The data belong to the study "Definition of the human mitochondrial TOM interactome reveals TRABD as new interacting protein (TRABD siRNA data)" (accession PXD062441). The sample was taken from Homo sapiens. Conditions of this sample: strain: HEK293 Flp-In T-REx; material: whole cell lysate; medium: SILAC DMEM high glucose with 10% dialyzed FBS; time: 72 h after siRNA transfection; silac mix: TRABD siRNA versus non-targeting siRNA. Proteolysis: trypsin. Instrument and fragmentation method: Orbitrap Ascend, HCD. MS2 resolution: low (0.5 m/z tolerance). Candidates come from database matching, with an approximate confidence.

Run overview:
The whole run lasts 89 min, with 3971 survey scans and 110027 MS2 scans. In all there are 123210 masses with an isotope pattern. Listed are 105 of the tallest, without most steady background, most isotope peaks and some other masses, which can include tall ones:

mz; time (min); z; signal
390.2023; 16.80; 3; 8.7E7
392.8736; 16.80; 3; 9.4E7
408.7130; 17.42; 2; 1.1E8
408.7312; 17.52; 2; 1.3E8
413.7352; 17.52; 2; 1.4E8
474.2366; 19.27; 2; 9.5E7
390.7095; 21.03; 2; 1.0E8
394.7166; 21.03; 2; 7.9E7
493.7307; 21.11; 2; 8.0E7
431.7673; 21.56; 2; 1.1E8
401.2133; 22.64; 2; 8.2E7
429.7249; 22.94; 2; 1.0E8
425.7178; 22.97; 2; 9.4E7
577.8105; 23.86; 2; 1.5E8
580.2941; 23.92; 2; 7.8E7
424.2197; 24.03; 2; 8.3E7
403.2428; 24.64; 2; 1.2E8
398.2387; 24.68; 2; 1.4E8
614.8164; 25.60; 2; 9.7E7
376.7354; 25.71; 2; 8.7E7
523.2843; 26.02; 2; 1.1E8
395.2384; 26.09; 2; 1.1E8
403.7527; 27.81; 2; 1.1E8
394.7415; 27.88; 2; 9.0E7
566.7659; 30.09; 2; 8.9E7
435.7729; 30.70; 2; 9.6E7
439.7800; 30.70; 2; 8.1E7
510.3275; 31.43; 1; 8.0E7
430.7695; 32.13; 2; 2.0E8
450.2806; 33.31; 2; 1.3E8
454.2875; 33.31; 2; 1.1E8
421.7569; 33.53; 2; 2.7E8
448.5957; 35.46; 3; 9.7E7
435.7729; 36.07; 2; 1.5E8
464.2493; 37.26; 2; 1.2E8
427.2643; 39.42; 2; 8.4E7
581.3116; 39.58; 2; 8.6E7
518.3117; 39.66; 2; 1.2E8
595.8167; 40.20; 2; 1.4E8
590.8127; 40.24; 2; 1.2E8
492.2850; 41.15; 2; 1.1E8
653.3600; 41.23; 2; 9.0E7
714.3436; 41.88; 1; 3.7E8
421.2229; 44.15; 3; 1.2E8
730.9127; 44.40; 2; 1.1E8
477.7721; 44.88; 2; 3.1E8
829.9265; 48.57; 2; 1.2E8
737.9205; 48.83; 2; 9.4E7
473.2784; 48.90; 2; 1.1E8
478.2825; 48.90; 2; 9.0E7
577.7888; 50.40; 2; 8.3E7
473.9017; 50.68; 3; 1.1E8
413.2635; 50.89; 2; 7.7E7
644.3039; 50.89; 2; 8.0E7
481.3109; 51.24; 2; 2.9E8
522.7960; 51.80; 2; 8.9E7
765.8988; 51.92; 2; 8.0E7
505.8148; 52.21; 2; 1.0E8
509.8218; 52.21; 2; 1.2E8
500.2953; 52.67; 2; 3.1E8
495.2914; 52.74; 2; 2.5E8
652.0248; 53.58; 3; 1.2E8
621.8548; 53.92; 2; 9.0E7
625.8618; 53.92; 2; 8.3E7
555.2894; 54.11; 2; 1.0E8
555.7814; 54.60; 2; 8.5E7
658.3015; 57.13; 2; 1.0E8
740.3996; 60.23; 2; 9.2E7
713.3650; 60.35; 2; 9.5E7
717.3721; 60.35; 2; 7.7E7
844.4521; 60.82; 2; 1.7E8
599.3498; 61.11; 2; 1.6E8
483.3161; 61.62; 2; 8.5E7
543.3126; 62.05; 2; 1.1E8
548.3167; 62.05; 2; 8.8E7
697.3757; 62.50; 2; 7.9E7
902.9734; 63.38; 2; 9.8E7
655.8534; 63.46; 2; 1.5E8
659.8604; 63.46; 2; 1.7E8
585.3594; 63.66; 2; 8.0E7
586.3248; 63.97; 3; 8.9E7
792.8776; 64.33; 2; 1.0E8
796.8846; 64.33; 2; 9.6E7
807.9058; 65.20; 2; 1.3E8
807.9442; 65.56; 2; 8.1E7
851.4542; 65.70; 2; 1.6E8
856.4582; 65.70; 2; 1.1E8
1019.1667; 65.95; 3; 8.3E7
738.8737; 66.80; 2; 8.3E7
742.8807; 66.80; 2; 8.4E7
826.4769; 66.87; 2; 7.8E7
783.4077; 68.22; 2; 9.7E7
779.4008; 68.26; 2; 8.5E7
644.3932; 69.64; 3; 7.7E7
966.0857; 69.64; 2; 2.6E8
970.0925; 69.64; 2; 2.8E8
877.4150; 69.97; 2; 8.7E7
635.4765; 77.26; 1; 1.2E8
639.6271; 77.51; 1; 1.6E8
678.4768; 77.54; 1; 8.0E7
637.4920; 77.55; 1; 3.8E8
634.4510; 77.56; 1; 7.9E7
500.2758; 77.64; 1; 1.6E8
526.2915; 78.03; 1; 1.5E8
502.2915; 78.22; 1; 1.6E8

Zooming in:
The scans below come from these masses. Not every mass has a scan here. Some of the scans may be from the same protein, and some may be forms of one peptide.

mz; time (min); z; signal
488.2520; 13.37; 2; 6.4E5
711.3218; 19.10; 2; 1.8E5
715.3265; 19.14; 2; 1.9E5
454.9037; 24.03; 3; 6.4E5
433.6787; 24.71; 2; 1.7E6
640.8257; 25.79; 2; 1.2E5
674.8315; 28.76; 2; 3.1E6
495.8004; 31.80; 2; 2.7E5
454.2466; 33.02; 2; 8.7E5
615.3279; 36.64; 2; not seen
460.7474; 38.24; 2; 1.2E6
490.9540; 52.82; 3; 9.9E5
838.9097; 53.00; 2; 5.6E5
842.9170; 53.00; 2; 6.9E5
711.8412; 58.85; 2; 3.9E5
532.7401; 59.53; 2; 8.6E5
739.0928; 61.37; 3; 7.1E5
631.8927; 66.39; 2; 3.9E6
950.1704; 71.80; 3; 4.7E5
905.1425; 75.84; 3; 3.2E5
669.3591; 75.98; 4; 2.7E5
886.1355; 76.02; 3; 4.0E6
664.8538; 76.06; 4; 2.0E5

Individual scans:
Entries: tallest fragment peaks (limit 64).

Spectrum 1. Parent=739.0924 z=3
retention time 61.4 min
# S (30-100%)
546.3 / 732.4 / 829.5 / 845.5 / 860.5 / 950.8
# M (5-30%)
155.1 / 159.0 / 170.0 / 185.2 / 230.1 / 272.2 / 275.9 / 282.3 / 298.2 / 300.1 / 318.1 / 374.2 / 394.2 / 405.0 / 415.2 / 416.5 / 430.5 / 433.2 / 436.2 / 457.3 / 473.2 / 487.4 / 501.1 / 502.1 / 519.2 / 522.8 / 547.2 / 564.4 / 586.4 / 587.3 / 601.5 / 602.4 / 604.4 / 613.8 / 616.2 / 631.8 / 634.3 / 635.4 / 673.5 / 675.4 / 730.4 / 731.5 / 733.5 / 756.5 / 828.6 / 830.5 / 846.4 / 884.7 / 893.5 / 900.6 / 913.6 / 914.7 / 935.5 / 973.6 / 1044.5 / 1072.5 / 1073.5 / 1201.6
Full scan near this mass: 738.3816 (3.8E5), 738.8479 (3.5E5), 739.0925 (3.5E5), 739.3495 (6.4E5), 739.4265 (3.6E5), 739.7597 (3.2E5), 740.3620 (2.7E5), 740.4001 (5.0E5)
Best candidate: SLHSAGPPLLAVTAAPPAQPLAK[Label:13C(6)15N(2)]
Est. probability: 0.99
Alternative assignments: none found
Peak annotations: 155.1 -> y1; 436.2 -> y4; 564.4 -> y5; 732.4 -> y7; 829.5 -> y8; 900.6 -> y9; 1072.5 -> y11; 586.4 -> y12++; 374.2 -> b8++; 973.6 -> b10; 487.4 -> b10++; 1044.5 -> b11; 522.8 -> b11++; 546.3 -> y5-H2O; 860.5 -> b9 or y18++; 547.2 -> y5-H2O M+1; 733.5 -> y7 M+1; 830.5 -> y8 M+1; 1073.5 -> y11 M+1

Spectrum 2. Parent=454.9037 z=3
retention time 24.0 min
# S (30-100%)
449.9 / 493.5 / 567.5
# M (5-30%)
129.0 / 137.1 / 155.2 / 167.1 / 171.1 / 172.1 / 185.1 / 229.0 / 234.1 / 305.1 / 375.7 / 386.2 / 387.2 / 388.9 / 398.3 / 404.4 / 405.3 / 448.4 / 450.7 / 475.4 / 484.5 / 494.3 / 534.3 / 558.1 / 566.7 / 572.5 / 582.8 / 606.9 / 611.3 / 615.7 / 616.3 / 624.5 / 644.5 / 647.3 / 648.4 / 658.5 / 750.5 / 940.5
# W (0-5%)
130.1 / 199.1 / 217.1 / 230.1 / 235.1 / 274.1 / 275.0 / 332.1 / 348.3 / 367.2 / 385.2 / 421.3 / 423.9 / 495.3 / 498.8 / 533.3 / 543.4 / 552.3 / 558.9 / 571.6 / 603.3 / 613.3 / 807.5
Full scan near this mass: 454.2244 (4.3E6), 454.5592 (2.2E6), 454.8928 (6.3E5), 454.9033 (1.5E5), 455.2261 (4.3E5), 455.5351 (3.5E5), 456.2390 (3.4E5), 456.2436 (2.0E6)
Best candidate: VVPTTDHIDTEK[Label:13C(6)15N(2)]
Est. probability: 0.70
Alternative assignments: none found
Peak annotations: 155.2 -> y1; 385.2 -> y3; 534.3 -> y9++; 582.8 -> y10++; 199.1 -> b2; 171.1 -> a2

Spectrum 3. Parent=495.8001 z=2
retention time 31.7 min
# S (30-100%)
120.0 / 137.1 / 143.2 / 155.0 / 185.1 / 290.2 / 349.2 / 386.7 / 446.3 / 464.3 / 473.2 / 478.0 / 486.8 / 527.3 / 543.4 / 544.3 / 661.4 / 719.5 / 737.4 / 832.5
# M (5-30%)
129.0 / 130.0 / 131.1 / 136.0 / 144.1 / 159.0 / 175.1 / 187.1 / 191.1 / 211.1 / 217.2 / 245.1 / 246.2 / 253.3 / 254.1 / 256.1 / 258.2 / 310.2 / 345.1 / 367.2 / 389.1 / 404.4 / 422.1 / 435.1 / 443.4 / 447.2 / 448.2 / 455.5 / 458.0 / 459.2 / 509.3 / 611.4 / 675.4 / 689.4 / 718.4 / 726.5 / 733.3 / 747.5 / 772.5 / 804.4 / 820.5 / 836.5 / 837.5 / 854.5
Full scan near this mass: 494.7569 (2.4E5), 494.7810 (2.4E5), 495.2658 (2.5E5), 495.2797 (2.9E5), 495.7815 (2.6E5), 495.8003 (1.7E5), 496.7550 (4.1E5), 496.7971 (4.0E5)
Best candidate: K[Label:13C(6)15N(2)]QDFPLVK[Label:13C(6)15N(2)]
Est. probability: 0.99
Alternative assignments: none found
Peak annotations: 155.0 -> y1; 254.1 -> y2; 367.2 -> y3; 464.3 -> y4; 611.4 -> y5; 726.5 -> y6; 854.5 -> y7; 527.3 -> b4; 737.4 -> b6; 836.5 -> b7; 137.1 -> y1-H2O; 349.2 -> y3-H2O; 509.3 -> b4-H2O; 486.8 -> precursor-H2O++; 120.0 -> F immonium

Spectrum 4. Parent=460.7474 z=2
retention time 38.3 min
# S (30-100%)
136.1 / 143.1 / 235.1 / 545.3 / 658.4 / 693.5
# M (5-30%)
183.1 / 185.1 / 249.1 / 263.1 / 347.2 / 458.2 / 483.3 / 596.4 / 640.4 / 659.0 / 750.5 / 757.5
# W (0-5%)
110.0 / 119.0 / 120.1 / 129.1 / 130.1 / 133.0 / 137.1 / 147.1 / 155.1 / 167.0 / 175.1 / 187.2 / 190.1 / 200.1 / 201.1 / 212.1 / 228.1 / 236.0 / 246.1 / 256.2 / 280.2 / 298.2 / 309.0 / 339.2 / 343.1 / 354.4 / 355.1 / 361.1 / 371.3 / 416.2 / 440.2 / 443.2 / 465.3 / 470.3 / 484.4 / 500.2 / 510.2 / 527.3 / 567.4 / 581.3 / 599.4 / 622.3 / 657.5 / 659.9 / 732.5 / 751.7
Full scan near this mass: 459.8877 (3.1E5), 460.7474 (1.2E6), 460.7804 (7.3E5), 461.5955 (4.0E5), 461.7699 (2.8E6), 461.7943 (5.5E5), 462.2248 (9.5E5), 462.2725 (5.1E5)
Best candidate: YVLSC[Carbamidomethyl]LR[Label:13C(6)15N(4)]
Est. probability: 0.99
Alternative assignments: none found
Peak annotations: 185.1 -> y1; 298.2 -> y2; 458.2 -> y3; 545.3 -> y4; 658.4 -> y5; 757.5 -> y6; 263.1 -> b2; 440.2 -> y3-H2O; 527.3 -> y4-H2O; 640.4 -> y5-H2O; 235.1 -> a2

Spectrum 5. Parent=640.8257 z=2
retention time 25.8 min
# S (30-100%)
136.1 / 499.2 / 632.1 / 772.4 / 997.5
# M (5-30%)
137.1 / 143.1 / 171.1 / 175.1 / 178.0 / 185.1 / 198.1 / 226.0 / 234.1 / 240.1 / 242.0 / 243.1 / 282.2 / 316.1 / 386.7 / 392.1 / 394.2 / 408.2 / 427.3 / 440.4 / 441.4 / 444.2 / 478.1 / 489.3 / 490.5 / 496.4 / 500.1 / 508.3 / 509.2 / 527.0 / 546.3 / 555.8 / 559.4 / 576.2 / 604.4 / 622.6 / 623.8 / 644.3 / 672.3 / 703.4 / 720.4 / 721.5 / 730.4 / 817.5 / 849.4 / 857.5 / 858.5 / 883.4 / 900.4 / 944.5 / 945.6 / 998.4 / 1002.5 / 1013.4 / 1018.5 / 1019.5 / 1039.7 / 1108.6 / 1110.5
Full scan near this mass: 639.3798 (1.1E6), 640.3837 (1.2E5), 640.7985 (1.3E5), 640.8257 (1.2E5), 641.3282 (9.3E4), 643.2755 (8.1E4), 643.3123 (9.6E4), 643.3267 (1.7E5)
Best candidate: AVIPQGAAESDGR[Label:13C(6)15N(4)]
Est. probability: 0.99
Alternative assignments: none found
Peak annotations: 185.1 -> y1; 242.0 -> y2; 444.2 -> y4; 644.3 -> y6; 772.4 -> y8; 386.7 -> y8++; 900.4 -> y9; 997.5 -> y10; 499.2 -> y10++; 1110.5 -> y11; 555.8 -> y11++; 171.1 -> b2; 509.2 -> b5; 1039.7 -> b11; 883.4 -> y9-NH3; 143.1 -> a2; 632.1 -> precursor-H2O++; 998.4 -> y10 M+1

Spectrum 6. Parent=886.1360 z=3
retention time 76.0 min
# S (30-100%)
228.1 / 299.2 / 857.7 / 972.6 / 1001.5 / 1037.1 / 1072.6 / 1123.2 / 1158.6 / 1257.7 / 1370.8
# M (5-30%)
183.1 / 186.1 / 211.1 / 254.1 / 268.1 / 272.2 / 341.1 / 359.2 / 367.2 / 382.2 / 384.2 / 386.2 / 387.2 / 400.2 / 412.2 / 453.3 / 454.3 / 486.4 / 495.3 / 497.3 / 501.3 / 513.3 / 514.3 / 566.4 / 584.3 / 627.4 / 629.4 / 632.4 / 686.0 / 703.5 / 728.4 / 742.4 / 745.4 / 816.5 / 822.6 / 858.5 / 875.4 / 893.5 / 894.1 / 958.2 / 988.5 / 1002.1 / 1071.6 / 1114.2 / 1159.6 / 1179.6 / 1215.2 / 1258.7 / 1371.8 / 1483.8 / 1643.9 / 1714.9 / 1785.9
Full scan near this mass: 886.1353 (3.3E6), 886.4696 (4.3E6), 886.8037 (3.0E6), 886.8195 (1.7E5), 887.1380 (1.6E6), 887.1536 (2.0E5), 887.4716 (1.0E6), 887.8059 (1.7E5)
Best candidate: INALTAASEAAC[Carbamidomethyl]LIVSVDETIKNPR
Est. probability: 0.99
Alternative assignments: none found
Peak annotations: 272.2 -> y2; 386.2 -> y3; 514.3 -> y4; 627.4 -> y5; 728.4 -> y6; 972.6 -> y8; 1071.6 -> y9; 1158.6 -> y10; 1257.7 -> y11; 629.4 -> y11++; 1370.8 -> y12; 1483.8 -> y13; 1643.9 -> y14; 822.6 -> y14++; 1714.9 -> y15; 1785.9 -> y16; 893.5 -> y16++; 958.2 -> y17++; 1001.5 -> y18++; 1037.1 -> y19++; 1072.6 -> y20++; 1123.2 -> y21++; 1179.6 -> y22++; 1215.2 -> y23++; 228.1 -> b2; 299.2 -> b3; 412.2 -> b4; 513.3 -> b5; 584.3 -> b6; 254.1 -> y2-H2O; 497.3 -> y4-NH3; 1114.2 -> y21-H2O++; 211.1 -> b2-NH3; 566.4 -> b6-H2O; 384.2 -> a4; 857.7 -> y7 or y15++; 1159.6 -> y10 M+1; 1258.7 -> y11 M+1; 1371.8 -> y12 M+1

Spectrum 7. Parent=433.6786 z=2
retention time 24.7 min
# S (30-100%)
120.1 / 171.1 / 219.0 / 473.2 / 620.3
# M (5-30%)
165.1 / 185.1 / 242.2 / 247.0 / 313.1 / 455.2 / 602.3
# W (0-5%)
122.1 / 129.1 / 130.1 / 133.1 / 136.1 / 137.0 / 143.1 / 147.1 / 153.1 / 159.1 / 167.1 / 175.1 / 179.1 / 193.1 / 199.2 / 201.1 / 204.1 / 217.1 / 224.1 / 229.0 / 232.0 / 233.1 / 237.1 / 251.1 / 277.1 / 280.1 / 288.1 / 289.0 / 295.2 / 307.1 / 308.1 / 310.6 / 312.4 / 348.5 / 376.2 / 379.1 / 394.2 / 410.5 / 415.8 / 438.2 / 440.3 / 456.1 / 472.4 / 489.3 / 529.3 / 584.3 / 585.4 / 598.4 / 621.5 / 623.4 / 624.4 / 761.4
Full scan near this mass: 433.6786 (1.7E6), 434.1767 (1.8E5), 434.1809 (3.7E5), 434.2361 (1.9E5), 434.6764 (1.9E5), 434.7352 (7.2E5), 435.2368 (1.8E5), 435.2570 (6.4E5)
Best candidate: DMFC[Carbamidomethyl]AGR[Label:13C(6)15N(4)]
Est. probability: 0.99
Alternative assignments: none found
Peak annotations: 185.1 -> y1; 242.2 -> y2; 313.1 -> y3; 473.2 -> y4; 620.3 -> y5; 247.0 -> b2; 167.1 -> y1-H2O; 224.1 -> y2-H2O; 295.2 -> y3-H2O; 455.2 -> y4-H2O; 229.0 -> b2-H2O; 219.0 -> a2; 120.1 -> F immonium

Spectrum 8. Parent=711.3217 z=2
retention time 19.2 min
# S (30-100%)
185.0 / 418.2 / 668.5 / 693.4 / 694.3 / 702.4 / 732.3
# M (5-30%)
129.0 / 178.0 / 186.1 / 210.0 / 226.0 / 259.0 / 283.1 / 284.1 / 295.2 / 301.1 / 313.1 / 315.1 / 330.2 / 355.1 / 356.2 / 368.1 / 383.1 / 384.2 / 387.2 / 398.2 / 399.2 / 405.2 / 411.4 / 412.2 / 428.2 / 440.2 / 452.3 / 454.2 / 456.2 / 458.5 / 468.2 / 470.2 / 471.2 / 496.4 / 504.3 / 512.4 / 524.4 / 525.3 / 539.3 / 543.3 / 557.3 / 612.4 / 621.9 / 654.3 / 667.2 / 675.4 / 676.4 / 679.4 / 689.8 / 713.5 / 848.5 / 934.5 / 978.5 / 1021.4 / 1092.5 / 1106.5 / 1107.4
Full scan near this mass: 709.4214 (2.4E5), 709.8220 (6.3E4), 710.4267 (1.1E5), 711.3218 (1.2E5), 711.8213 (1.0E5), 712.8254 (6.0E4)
Best candidate: QSNASSDVEVEEK
Est. probability: 0.99
Alternative assignments: none found
Peak annotations: 405.2 -> y3; 504.3 -> y4; 732.3 -> y6; 934.5 -> y8; 1021.4 -> y9; 1092.5 -> y10; 330.2 -> b3; 129.0 -> y1-H2O; 259.0 -> y2-NH3; 387.2 -> y3-H2O; 313.1 -> b3-NH3; 383.1 -> b4-H2O; 470.2 -> b5-H2O; 471.2 -> b5-NH3; 702.4 -> precursor-H2O++

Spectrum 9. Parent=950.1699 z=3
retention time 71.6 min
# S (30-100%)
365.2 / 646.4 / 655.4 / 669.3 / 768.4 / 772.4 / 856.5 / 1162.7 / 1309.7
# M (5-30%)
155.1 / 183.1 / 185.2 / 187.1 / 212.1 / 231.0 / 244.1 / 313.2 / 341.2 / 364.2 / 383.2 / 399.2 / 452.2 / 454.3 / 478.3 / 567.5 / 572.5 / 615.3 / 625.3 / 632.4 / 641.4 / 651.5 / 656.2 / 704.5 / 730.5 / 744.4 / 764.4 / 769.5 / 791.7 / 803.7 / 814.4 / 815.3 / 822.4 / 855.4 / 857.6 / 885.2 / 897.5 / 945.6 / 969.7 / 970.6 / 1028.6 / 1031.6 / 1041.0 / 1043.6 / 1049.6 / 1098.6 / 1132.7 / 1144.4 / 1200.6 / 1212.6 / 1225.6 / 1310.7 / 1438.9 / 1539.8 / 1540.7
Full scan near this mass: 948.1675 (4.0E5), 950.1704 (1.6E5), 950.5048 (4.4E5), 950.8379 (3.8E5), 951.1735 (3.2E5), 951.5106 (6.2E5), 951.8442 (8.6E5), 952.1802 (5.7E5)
Best candidate: ISSLMHVPPSLFTEPNEISQYLPIK[Label:13C(6)15N(2)]
Est. probability: 0.99
Alternative assignments: none found
Peak annotations: 155.1 -> y1; 365.2 -> y3; 478.3 -> y4; 641.4 -> y5; 769.5 -> y6; 856.5 -> y7; 969.7 -> y8; 1098.6 -> y9; 1212.6 -> y10; 1438.9 -> y12; 669.3 -> b6; 768.4 -> b7; 1049.6 -> b10; 1162.7 -> b11; 655.4 -> b12++; 383.2 -> b4-H2O; 646.4 -> b12-H2O++; 183.1 -> b2-H2O or y3++; 1031.6 -> b19-H2O++ or b10-H2O; 1041.0 -> y18++ or b19++; 1309.7 -> y11 or b12; 1539.8 -> y13 or b14; 857.6 -> y7 M+1

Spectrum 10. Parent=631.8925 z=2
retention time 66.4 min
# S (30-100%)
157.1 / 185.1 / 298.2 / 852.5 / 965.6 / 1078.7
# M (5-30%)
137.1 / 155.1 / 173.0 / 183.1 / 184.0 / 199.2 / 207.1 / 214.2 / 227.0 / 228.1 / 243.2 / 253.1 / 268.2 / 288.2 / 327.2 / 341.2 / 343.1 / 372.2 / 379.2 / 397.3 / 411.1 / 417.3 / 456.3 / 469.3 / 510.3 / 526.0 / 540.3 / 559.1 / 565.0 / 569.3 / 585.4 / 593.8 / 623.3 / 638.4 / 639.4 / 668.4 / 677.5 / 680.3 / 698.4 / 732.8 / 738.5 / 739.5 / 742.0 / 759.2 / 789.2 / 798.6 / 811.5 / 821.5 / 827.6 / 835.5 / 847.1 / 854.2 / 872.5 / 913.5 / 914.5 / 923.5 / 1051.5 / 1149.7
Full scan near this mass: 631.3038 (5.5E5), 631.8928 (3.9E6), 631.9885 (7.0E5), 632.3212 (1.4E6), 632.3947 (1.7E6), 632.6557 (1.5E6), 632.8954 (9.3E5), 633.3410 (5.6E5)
Best candidate: IALLNVELELK[Label:13C(6)15N(2)]
Est. probability: 0.99
Alternative assignments: none found
Peak annotations: 155.1 -> y1; 268.2 -> y2; 397.3 -> y3; 510.3 -> y4; 639.4 -> y5; 738.5 -> y6; 852.5 -> y7; 965.6 -> y8; 1078.7 -> y9; 1149.7 -> y10; 185.1 -> b2; 298.2 -> b3; 137.1 -> y1-H2O; 379.2 -> y3-H2O; 835.5 -> y7-NH3; 157.1 -> a2; 739.5 -> y6 M+1

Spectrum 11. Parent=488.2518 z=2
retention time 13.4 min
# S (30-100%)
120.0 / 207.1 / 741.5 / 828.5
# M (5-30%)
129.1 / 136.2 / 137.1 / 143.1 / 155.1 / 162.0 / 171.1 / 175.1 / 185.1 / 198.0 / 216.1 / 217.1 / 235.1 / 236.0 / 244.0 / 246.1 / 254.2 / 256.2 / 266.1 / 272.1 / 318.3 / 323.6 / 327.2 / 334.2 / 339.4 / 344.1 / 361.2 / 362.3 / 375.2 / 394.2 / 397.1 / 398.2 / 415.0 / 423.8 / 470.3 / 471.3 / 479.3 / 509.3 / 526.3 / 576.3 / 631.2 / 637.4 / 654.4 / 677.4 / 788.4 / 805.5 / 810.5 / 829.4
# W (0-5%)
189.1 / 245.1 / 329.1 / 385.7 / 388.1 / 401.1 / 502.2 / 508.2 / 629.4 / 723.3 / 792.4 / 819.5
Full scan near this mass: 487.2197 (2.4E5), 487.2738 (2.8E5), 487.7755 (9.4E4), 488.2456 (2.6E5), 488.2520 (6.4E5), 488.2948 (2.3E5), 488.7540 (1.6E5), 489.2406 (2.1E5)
Best candidate: FSSQQAATK[Label:13C(6)15N(2)]
Est. probability: 0.99
Alternative assignments: none found
Peak annotations: 155.1 -> y1; 256.2 -> y2; 327.2 -> y3; 398.2 -> y4; 526.3 -> y5; 654.4 -> y6; 741.5 -> y7; 828.5 -> y8; 235.1 -> b2; 137.1 -> y1-H2O; 508.2 -> y5-H2O; 509.3 -> y5-NH3; 723.3 -> y7-H2O; 217.1 -> b2-H2O; 631.2 -> b6-H2O; 207.1 -> a2; 479.3 -> precursor-H2O++; 829.4 -> y8 M+1

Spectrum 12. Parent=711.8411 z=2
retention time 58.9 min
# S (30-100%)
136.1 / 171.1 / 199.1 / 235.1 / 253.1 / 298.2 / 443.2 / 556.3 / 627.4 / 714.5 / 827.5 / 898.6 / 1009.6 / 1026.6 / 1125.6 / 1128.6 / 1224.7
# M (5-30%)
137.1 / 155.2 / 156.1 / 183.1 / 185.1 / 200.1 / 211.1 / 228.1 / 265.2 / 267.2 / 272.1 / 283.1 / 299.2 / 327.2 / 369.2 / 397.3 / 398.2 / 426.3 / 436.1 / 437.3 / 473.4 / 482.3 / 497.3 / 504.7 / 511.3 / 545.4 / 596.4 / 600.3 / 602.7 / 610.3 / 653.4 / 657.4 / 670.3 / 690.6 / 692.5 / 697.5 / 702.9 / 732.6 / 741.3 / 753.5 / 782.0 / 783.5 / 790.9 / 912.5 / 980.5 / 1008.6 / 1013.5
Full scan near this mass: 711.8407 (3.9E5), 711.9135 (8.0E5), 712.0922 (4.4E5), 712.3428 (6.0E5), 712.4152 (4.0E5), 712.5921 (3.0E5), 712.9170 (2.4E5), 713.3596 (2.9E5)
Best candidate: FFDTELENLER[Label:13C(6)15N(4)]
Est. probability: 0.85
Alternative assignments: none found
Peak annotations: 185.1 -> y1; 670.3 -> y5; 783.5 -> y6; 912.5 -> y7; 1013.5 -> y8; 1128.6 -> y9; 511.3 -> b4; 753.5 -> b6; 653.4 -> y5-NH3; 267.2 -> a2; 702.9 -> precursor-H2O++

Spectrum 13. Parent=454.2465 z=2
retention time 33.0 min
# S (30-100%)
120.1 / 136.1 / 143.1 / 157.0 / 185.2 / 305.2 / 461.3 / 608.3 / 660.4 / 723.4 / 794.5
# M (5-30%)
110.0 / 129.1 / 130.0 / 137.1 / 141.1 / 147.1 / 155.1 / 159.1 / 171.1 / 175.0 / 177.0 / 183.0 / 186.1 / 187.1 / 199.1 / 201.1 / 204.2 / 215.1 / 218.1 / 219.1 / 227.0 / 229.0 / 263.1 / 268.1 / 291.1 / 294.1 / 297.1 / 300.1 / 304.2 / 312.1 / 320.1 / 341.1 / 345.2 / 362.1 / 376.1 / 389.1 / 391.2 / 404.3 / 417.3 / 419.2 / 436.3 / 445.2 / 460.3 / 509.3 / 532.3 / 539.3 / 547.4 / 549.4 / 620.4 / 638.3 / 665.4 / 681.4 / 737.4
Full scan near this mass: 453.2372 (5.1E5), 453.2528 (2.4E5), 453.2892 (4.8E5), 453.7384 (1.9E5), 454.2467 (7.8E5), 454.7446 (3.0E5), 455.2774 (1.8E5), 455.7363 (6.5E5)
Best candidate: LADFGVSAK
Est. probability: 0.99
Alternative assignments: none found
Peak annotations: 147.1 -> y1; 218.1 -> y2; 305.2 -> y3; 404.3 -> y4; 461.3 -> y5; 608.3 -> y6; 723.4 -> y7; 794.5 -> y8; 185.2 -> b2; 300.1 -> b3; 129.1 -> y1-H2O; 201.1 -> y2-NH3; 157.0 -> a2; 445.2 -> precursor-H2O++; 120.1 -> F immonium

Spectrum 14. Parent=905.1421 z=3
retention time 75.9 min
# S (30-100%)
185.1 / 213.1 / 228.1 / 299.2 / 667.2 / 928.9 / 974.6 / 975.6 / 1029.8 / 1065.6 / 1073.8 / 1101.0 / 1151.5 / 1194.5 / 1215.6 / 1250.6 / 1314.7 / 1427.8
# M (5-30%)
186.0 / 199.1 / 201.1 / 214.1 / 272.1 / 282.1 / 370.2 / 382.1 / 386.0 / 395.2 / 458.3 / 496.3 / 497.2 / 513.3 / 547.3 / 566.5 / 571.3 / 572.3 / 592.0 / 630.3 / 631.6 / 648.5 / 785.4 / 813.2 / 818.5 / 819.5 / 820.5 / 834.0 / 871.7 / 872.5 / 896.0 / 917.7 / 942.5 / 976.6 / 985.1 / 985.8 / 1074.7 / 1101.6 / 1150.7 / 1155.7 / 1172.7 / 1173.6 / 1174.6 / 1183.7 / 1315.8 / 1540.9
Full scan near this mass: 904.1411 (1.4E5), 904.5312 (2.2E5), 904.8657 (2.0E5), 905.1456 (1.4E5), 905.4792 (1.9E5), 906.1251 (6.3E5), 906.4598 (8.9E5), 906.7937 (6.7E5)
Relative to scan 6, the neutral mass is about 57.02 Da heavier. Shared peaks include that scan's b2, b3, b5 and y2. Moved by the same mass: that scan's y4 to 571.3, y6 to 785.4, y10 to 1215.6, y11 to 1314.7, y12 to 1427.8.
Best candidate: INALTAASEAAC[Carbamidomethyl]LIVSVDETIK[Carbamidomethyl]NPR
Est. probability: 0.85
Alternative assignments: none found
Peak annotations: 272.1 -> y2; 571.3 -> y4; 785.4 -> y6; 1215.6 -> y10; 1314.7 -> y11; 1427.8 -> y12; 1540.9 -> y13; 1065.6 -> y19++; 1101.0 -> y20++; 1151.5 -> y21++; 228.1 -> b2; 299.2 -> b3; 513.3 -> b5; 942.5 -> b10; 1173.6 -> b12; 282.1 -> b3-NH3; 395.2 -> b4-NH3; 496.3 -> b5-NH3; 834.0 -> b17-H2O++; 1155.7 -> b22-H2O++; 1029.8 -> y18++ or y8; 1315.8 -> y11 M+1

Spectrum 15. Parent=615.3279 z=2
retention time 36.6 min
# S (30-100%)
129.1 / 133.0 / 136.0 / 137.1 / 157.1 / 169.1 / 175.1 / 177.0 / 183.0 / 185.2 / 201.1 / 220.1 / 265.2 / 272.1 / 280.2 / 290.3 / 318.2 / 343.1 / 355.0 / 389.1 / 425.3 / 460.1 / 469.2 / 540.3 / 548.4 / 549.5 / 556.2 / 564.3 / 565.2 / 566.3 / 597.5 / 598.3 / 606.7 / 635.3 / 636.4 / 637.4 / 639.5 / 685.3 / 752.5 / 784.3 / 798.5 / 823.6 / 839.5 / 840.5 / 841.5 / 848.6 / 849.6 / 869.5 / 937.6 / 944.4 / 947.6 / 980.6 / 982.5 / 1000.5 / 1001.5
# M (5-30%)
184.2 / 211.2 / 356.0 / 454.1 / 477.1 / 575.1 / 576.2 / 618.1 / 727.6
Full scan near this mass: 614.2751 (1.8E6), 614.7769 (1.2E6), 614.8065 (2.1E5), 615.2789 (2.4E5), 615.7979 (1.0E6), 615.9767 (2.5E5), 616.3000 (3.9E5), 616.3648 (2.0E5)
Best candidate: EYNALVAQGVR[Label:13C(6)15N(4)]
Est. probability: 0.99
Alternative assignments: none found
Peak annotations: 185.2 -> y1; 469.2 -> y4; 540.3 -> y5; 639.5 -> y6; 752.5 -> y7; 823.6 -> y8; 937.6 -> y9; 265.2 -> a2; 606.7 -> precursor-H2O++; 136.0 -> Y immonium

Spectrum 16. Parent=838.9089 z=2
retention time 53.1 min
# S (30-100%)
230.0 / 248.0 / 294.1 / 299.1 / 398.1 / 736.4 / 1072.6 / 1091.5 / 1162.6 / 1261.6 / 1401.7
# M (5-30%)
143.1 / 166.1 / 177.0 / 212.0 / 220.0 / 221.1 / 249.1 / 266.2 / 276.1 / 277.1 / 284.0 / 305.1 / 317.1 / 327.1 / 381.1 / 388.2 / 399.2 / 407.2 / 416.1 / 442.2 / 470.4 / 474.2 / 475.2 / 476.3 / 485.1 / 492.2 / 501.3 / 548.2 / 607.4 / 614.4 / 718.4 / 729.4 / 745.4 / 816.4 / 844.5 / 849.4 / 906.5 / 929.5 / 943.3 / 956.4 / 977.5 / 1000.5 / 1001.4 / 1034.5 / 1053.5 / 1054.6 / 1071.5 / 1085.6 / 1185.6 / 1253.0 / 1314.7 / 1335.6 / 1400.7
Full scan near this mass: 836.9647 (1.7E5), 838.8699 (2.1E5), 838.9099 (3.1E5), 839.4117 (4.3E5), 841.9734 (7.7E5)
Best candidate: NDSVVAGGGAIEMELSK
Est. probability: 0.99
Alternative assignments: none found
Peak annotations: 476.3 -> y4; 607.4 -> y5; 736.4 -> y6; 849.4 -> y7; 977.5 -> y9; 1034.5 -> y10; 1091.5 -> y11; 1162.6 -> y12; 1261.6 -> y13; 230.0 -> b2; 317.1 -> b3; 416.1 -> b4; 718.4 -> y6-H2O; 212.0 -> b2-H2O; 299.1 -> b3-H2O; 398.1 -> b4-H2O; 1053.5 -> b12-NH3; 388.2 -> a4; 729.4 -> a9

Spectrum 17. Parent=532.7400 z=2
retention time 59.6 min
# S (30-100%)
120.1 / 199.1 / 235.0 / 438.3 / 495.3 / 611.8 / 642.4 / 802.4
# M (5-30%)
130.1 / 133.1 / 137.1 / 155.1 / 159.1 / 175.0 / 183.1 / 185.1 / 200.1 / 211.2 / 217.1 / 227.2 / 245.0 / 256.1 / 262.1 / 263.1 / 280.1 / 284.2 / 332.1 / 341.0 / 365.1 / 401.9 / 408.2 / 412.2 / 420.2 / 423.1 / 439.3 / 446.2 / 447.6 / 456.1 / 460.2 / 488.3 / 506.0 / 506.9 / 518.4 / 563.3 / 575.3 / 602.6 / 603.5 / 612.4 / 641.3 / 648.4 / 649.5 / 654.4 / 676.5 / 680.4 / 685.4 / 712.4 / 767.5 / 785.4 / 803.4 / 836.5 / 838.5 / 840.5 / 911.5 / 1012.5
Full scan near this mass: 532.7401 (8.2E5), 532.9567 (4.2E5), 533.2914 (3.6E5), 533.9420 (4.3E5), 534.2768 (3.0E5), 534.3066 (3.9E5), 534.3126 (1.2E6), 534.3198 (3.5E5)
Best candidate: DFC[Carbamidomethyl]FGPWK[Label:13C(6)15N(2)]
Est. probability: 0.99
Alternative assignments: none found
Peak annotations: 155.1 -> y1; 438.3 -> y3; 495.3 -> y4; 642.4 -> y5; 802.4 -> y6; 401.9 -> y6++; 263.1 -> b2; 423.1 -> b3; 137.1 -> y1-H2O; 420.2 -> y3-H2O; 785.4 -> y6-NH3; 245.0 -> b2-H2O; 235.0 -> a2; 120.1 -> F immonium; 159.1 -> W immonium; 439.3 -> y3 M+1; 803.4 -> y6 M+1

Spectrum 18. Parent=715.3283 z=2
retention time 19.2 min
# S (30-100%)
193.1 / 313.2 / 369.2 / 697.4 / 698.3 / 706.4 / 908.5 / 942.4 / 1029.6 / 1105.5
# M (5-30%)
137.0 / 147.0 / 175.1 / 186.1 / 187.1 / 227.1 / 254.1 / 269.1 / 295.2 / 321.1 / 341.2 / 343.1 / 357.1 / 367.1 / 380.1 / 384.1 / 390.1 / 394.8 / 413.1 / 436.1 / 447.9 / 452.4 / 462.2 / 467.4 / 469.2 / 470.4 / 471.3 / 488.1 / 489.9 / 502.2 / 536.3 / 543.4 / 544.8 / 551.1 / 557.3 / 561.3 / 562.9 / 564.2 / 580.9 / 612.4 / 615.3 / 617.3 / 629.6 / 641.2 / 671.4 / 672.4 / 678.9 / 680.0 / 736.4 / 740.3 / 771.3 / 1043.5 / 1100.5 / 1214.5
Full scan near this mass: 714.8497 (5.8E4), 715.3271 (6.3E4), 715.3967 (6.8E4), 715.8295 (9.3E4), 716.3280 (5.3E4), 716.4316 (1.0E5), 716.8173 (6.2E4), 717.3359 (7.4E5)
Relative to scan 8, the neutral mass is about 8.01 Da heavier. Moved by the same mass: scan 8's y3 to 413.1, y6 to 740.3, y8 to 942.4, y9 to 1029.6, y10 to 1100.5.
Best candidate: QSNASSDVEVEEK[Label:13C(6)15N(2)]
Est. probability: 0.99
Alternative assignments: none found
Peak annotations: 413.1 -> y3; 641.2 -> y5; 740.3 -> y6; 942.4 -> y8; 1029.6 -> y9; 1100.5 -> y10; 1214.5 -> y11; 488.1 -> b5; 137.0 -> y1-H2O; 313.2 -> b3-NH3; 384.1 -> b4-NH3; 471.3 -> b5-NH3; 557.3 -> b6-H2O; 771.3 -> b8-H2O; 706.4 -> precursor-H2O++

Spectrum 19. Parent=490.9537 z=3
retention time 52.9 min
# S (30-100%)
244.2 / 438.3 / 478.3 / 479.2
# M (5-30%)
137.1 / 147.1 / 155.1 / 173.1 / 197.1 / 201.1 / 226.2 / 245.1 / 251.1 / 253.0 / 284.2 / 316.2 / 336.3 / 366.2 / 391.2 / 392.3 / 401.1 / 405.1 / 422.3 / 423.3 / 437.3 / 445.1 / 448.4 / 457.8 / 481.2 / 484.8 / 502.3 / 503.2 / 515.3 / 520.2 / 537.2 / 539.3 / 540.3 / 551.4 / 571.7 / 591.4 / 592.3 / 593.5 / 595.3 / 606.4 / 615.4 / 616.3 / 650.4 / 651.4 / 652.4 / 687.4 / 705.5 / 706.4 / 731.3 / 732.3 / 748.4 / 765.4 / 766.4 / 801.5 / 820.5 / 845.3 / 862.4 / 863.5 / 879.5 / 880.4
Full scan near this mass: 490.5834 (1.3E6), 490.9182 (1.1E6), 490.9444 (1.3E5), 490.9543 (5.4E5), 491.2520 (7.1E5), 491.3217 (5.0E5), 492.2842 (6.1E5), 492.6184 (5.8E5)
Best candidate: QLSLDINK[Label:13C(6)15N(2)]LPGEK[Label:13C(6)15N(2)]
Est. probability: 0.99
Alternative assignments: none found
Peak annotations: 155.1 -> y1; 284.2 -> y2; 438.3 -> y4; 551.4 -> y5; 687.4 -> y6; 801.5 -> y7; 457.8 -> y8++; 515.3 -> y9++; 571.7 -> y10++; 615.4 -> y11++; 137.1 -> y1-H2O; 539.3 -> b5-H2O; 652.4 -> b6-H2O; 540.3 -> b5-H2O M+1

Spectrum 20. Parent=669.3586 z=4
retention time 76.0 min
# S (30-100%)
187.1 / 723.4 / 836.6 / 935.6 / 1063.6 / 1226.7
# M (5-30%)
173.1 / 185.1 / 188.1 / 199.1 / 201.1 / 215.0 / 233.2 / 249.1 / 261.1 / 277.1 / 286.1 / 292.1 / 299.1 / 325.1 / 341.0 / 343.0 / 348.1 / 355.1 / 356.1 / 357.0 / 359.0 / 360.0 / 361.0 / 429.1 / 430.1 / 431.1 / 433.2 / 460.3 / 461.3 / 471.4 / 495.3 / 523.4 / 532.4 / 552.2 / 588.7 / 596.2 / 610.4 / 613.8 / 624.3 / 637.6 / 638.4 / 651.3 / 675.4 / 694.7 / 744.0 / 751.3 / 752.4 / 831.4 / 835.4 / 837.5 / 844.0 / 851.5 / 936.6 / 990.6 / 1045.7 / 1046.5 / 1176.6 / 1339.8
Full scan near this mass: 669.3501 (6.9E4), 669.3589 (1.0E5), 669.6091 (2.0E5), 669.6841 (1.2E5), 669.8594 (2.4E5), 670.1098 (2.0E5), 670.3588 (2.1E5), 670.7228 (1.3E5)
Against scan 6, this peptide measures about 18.02 Da heavier. Recurring here: scan 6's b3. Shifted by that mass, divided by the ion's charge: that scan's y4 to 532.4, y8 to 990.6, y10 to 1176.6, y14++ to 831.4, y19++ to 1046.5.
Best candidate: INALTAASEAAC[Carbamidomethyl]LIVSVDETIK[Label:13C(6)15N(2)]NPR[Label:13C(6)15N(4)]
Est. probability: 0.90
Alternative assignments: none found
Peak annotations: 185.1 -> y1; 532.4 -> y4; 990.6 -> y8; 1176.6 -> y10; 588.7 -> y10++; 694.7 -> y12++; 751.3 -> y13++; 831.4 -> y14++; 1046.5 -> y19++; 299.1 -> b3; 495.3 -> b5-H2O; 638.4 -> b7-NH3 or y11++

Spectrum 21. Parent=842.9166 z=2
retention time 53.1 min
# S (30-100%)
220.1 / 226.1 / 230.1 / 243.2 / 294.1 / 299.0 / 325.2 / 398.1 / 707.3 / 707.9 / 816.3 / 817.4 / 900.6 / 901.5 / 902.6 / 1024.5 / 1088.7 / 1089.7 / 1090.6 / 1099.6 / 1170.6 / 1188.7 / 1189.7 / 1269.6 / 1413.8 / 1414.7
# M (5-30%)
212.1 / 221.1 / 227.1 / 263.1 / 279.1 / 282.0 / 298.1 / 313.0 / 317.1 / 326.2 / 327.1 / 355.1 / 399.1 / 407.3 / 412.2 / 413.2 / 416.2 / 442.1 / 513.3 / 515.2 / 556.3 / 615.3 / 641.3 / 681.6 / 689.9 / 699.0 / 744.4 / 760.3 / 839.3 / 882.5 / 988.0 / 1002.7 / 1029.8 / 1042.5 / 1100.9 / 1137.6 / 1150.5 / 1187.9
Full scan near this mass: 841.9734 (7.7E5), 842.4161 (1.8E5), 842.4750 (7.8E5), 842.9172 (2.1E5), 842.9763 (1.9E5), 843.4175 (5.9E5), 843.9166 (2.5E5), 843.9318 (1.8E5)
Relative to scan 16, this peptide measures about 8.02 Da heavier. Recurring here: that scan's b2, b3 and b4. Shifted by that mass: that scan's y5 to 615.3, y6 to 744.4, y10 to 1042.5, y11 to 1099.6, y12 to 1170.6.
Best candidate: NDSVVAGGGAIEMELSK[Label:13C(6)15N(2)]
Est. probability: 0.99
Alternative assignments: none found
Peak annotations: 355.1 -> y3; 615.3 -> y5; 744.4 -> y6; 1042.5 -> y10; 1099.6 -> y11; 1170.6 -> y12; 1269.6 -> y13; 230.1 -> b2; 317.1 -> b3; 416.2 -> b4; 515.2 -> b5; 212.1 -> b2-H2O; 299.0 -> b3-H2O; 398.1 -> b4-H2O

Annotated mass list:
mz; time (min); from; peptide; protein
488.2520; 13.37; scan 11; FSSQQAATK[Label:13C(6)15N(2)]; PSIP1
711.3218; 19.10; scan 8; QSNASSDVEVEEK; PSIP1
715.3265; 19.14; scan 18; QSNASSDVEVEEK[Label:13C(6)15N(2)]; PSIP1
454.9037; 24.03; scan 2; VVPTTDHIDTEK[Label:13C(6)15N(2)] (uncertain); TIPRL, if the peptide is right
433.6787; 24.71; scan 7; DMFC[Carbamidomethyl]AGR[Label:13C(6)15N(4)]; CCT7
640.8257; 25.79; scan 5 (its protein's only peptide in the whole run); AVIPQGAAESDGR[Label:13C(6)15N(4)]; PTPN13 (rests on one peptide)
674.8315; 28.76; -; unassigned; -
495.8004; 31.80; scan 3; K[Label:13C(6)15N(2)]QDFPLVK[Label:13C(6)15N(2)]; ATP6V1E1
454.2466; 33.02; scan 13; LADFGVSAK; STK10 (or a close relative)
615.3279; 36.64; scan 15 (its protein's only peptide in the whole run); EYNALVAQGVR[Label:13C(6)15N(4)]; AAMDC (rests on one peptide)
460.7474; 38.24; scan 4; YVLSC[Carbamidomethyl]LR[Label:13C(6)15N(4)]; BRD2
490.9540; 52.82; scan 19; QLSLDINK[Label:13C(6)15N(2)]LPGEK[Label:13C(6)15N(2)]; BRD2 (or a close relative)
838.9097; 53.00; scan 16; NDSVVAGGGAIEMELSK; CCT7
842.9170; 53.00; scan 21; NDSVVAGGGAIEMELSK[Label:13C(6)15N(2)]; CCT7
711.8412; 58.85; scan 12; FFDTELENLER[Label:13C(6)15N(4)]; STK10
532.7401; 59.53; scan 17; DFC[Carbamidomethyl]FGPWK[Label:13C(6)15N(2)]; TIPRL
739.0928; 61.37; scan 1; SLHSAGPPLLAVTAAPPAQPLAK[Label:13C(6)15N(2)]; BRD2
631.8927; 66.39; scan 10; IALLNVELELK[Label:13C(6)15N(2)]; CCT7
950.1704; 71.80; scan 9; ISSLMHVPPSLFTEPNEISQYLPIK[Label:13C(6)15N(2)]; TIPRL
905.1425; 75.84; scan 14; INALTAASEAAC[Carbamidomethyl]LIVSVDETIK[Carbamidomethyl]NPR; CCT7
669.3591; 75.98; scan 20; INALTAASEAAC[Carbamidomethyl]LIVSVDETIK[Label:13C(6)15N(2)]NPR[Label:13C(6)15N(4)]; CCT7
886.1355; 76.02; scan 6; INALTAASEAAC[Carbamidomethyl]LIVSVDETIKNPR; CCT7
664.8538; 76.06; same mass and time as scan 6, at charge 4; INALTAASEAAC[Carbamidomethyl]LIVSVDETIKNPR; CCT7

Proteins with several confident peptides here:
- Scans 1, 4 and 19: 3 peptides of Bromodomain-containing protein 2 (BRD2, P25440). These scans cover residues 253-275, 649-661 and 702-708 of its 801 residues. 1 of the peptides could also come from a close relative.
- Scans 6, 7, 10, 14, 16, 20 and 21: 4 peptides of T-complex protein 1 subunit eta (CCT7, Q99832). These scans cover residues 237-247, 307-313, 402-418 and 500-524 of its 543 residues.
- Scans 8, 11 and 18: 2 peptides of PC4 and SFRS1-interacting protein (PSIP1, O75475). These scans cover residues 92-113 of its 530 residues.
- Scans 9 and 17: 2 peptides of TIP41-like protein (TIPRL, O75663). These scans cover residues 12-19 and 221-245 of its 272 residues. Scan 2 may belong here too.
- Scans 12 and 13: 2 peptides of Serine/threonine-protein kinase 10 (STK10, O94804). These scans cover residues 173-181 and 608-618 of its 968 residues. 1 of the peptides could also come from a close relative.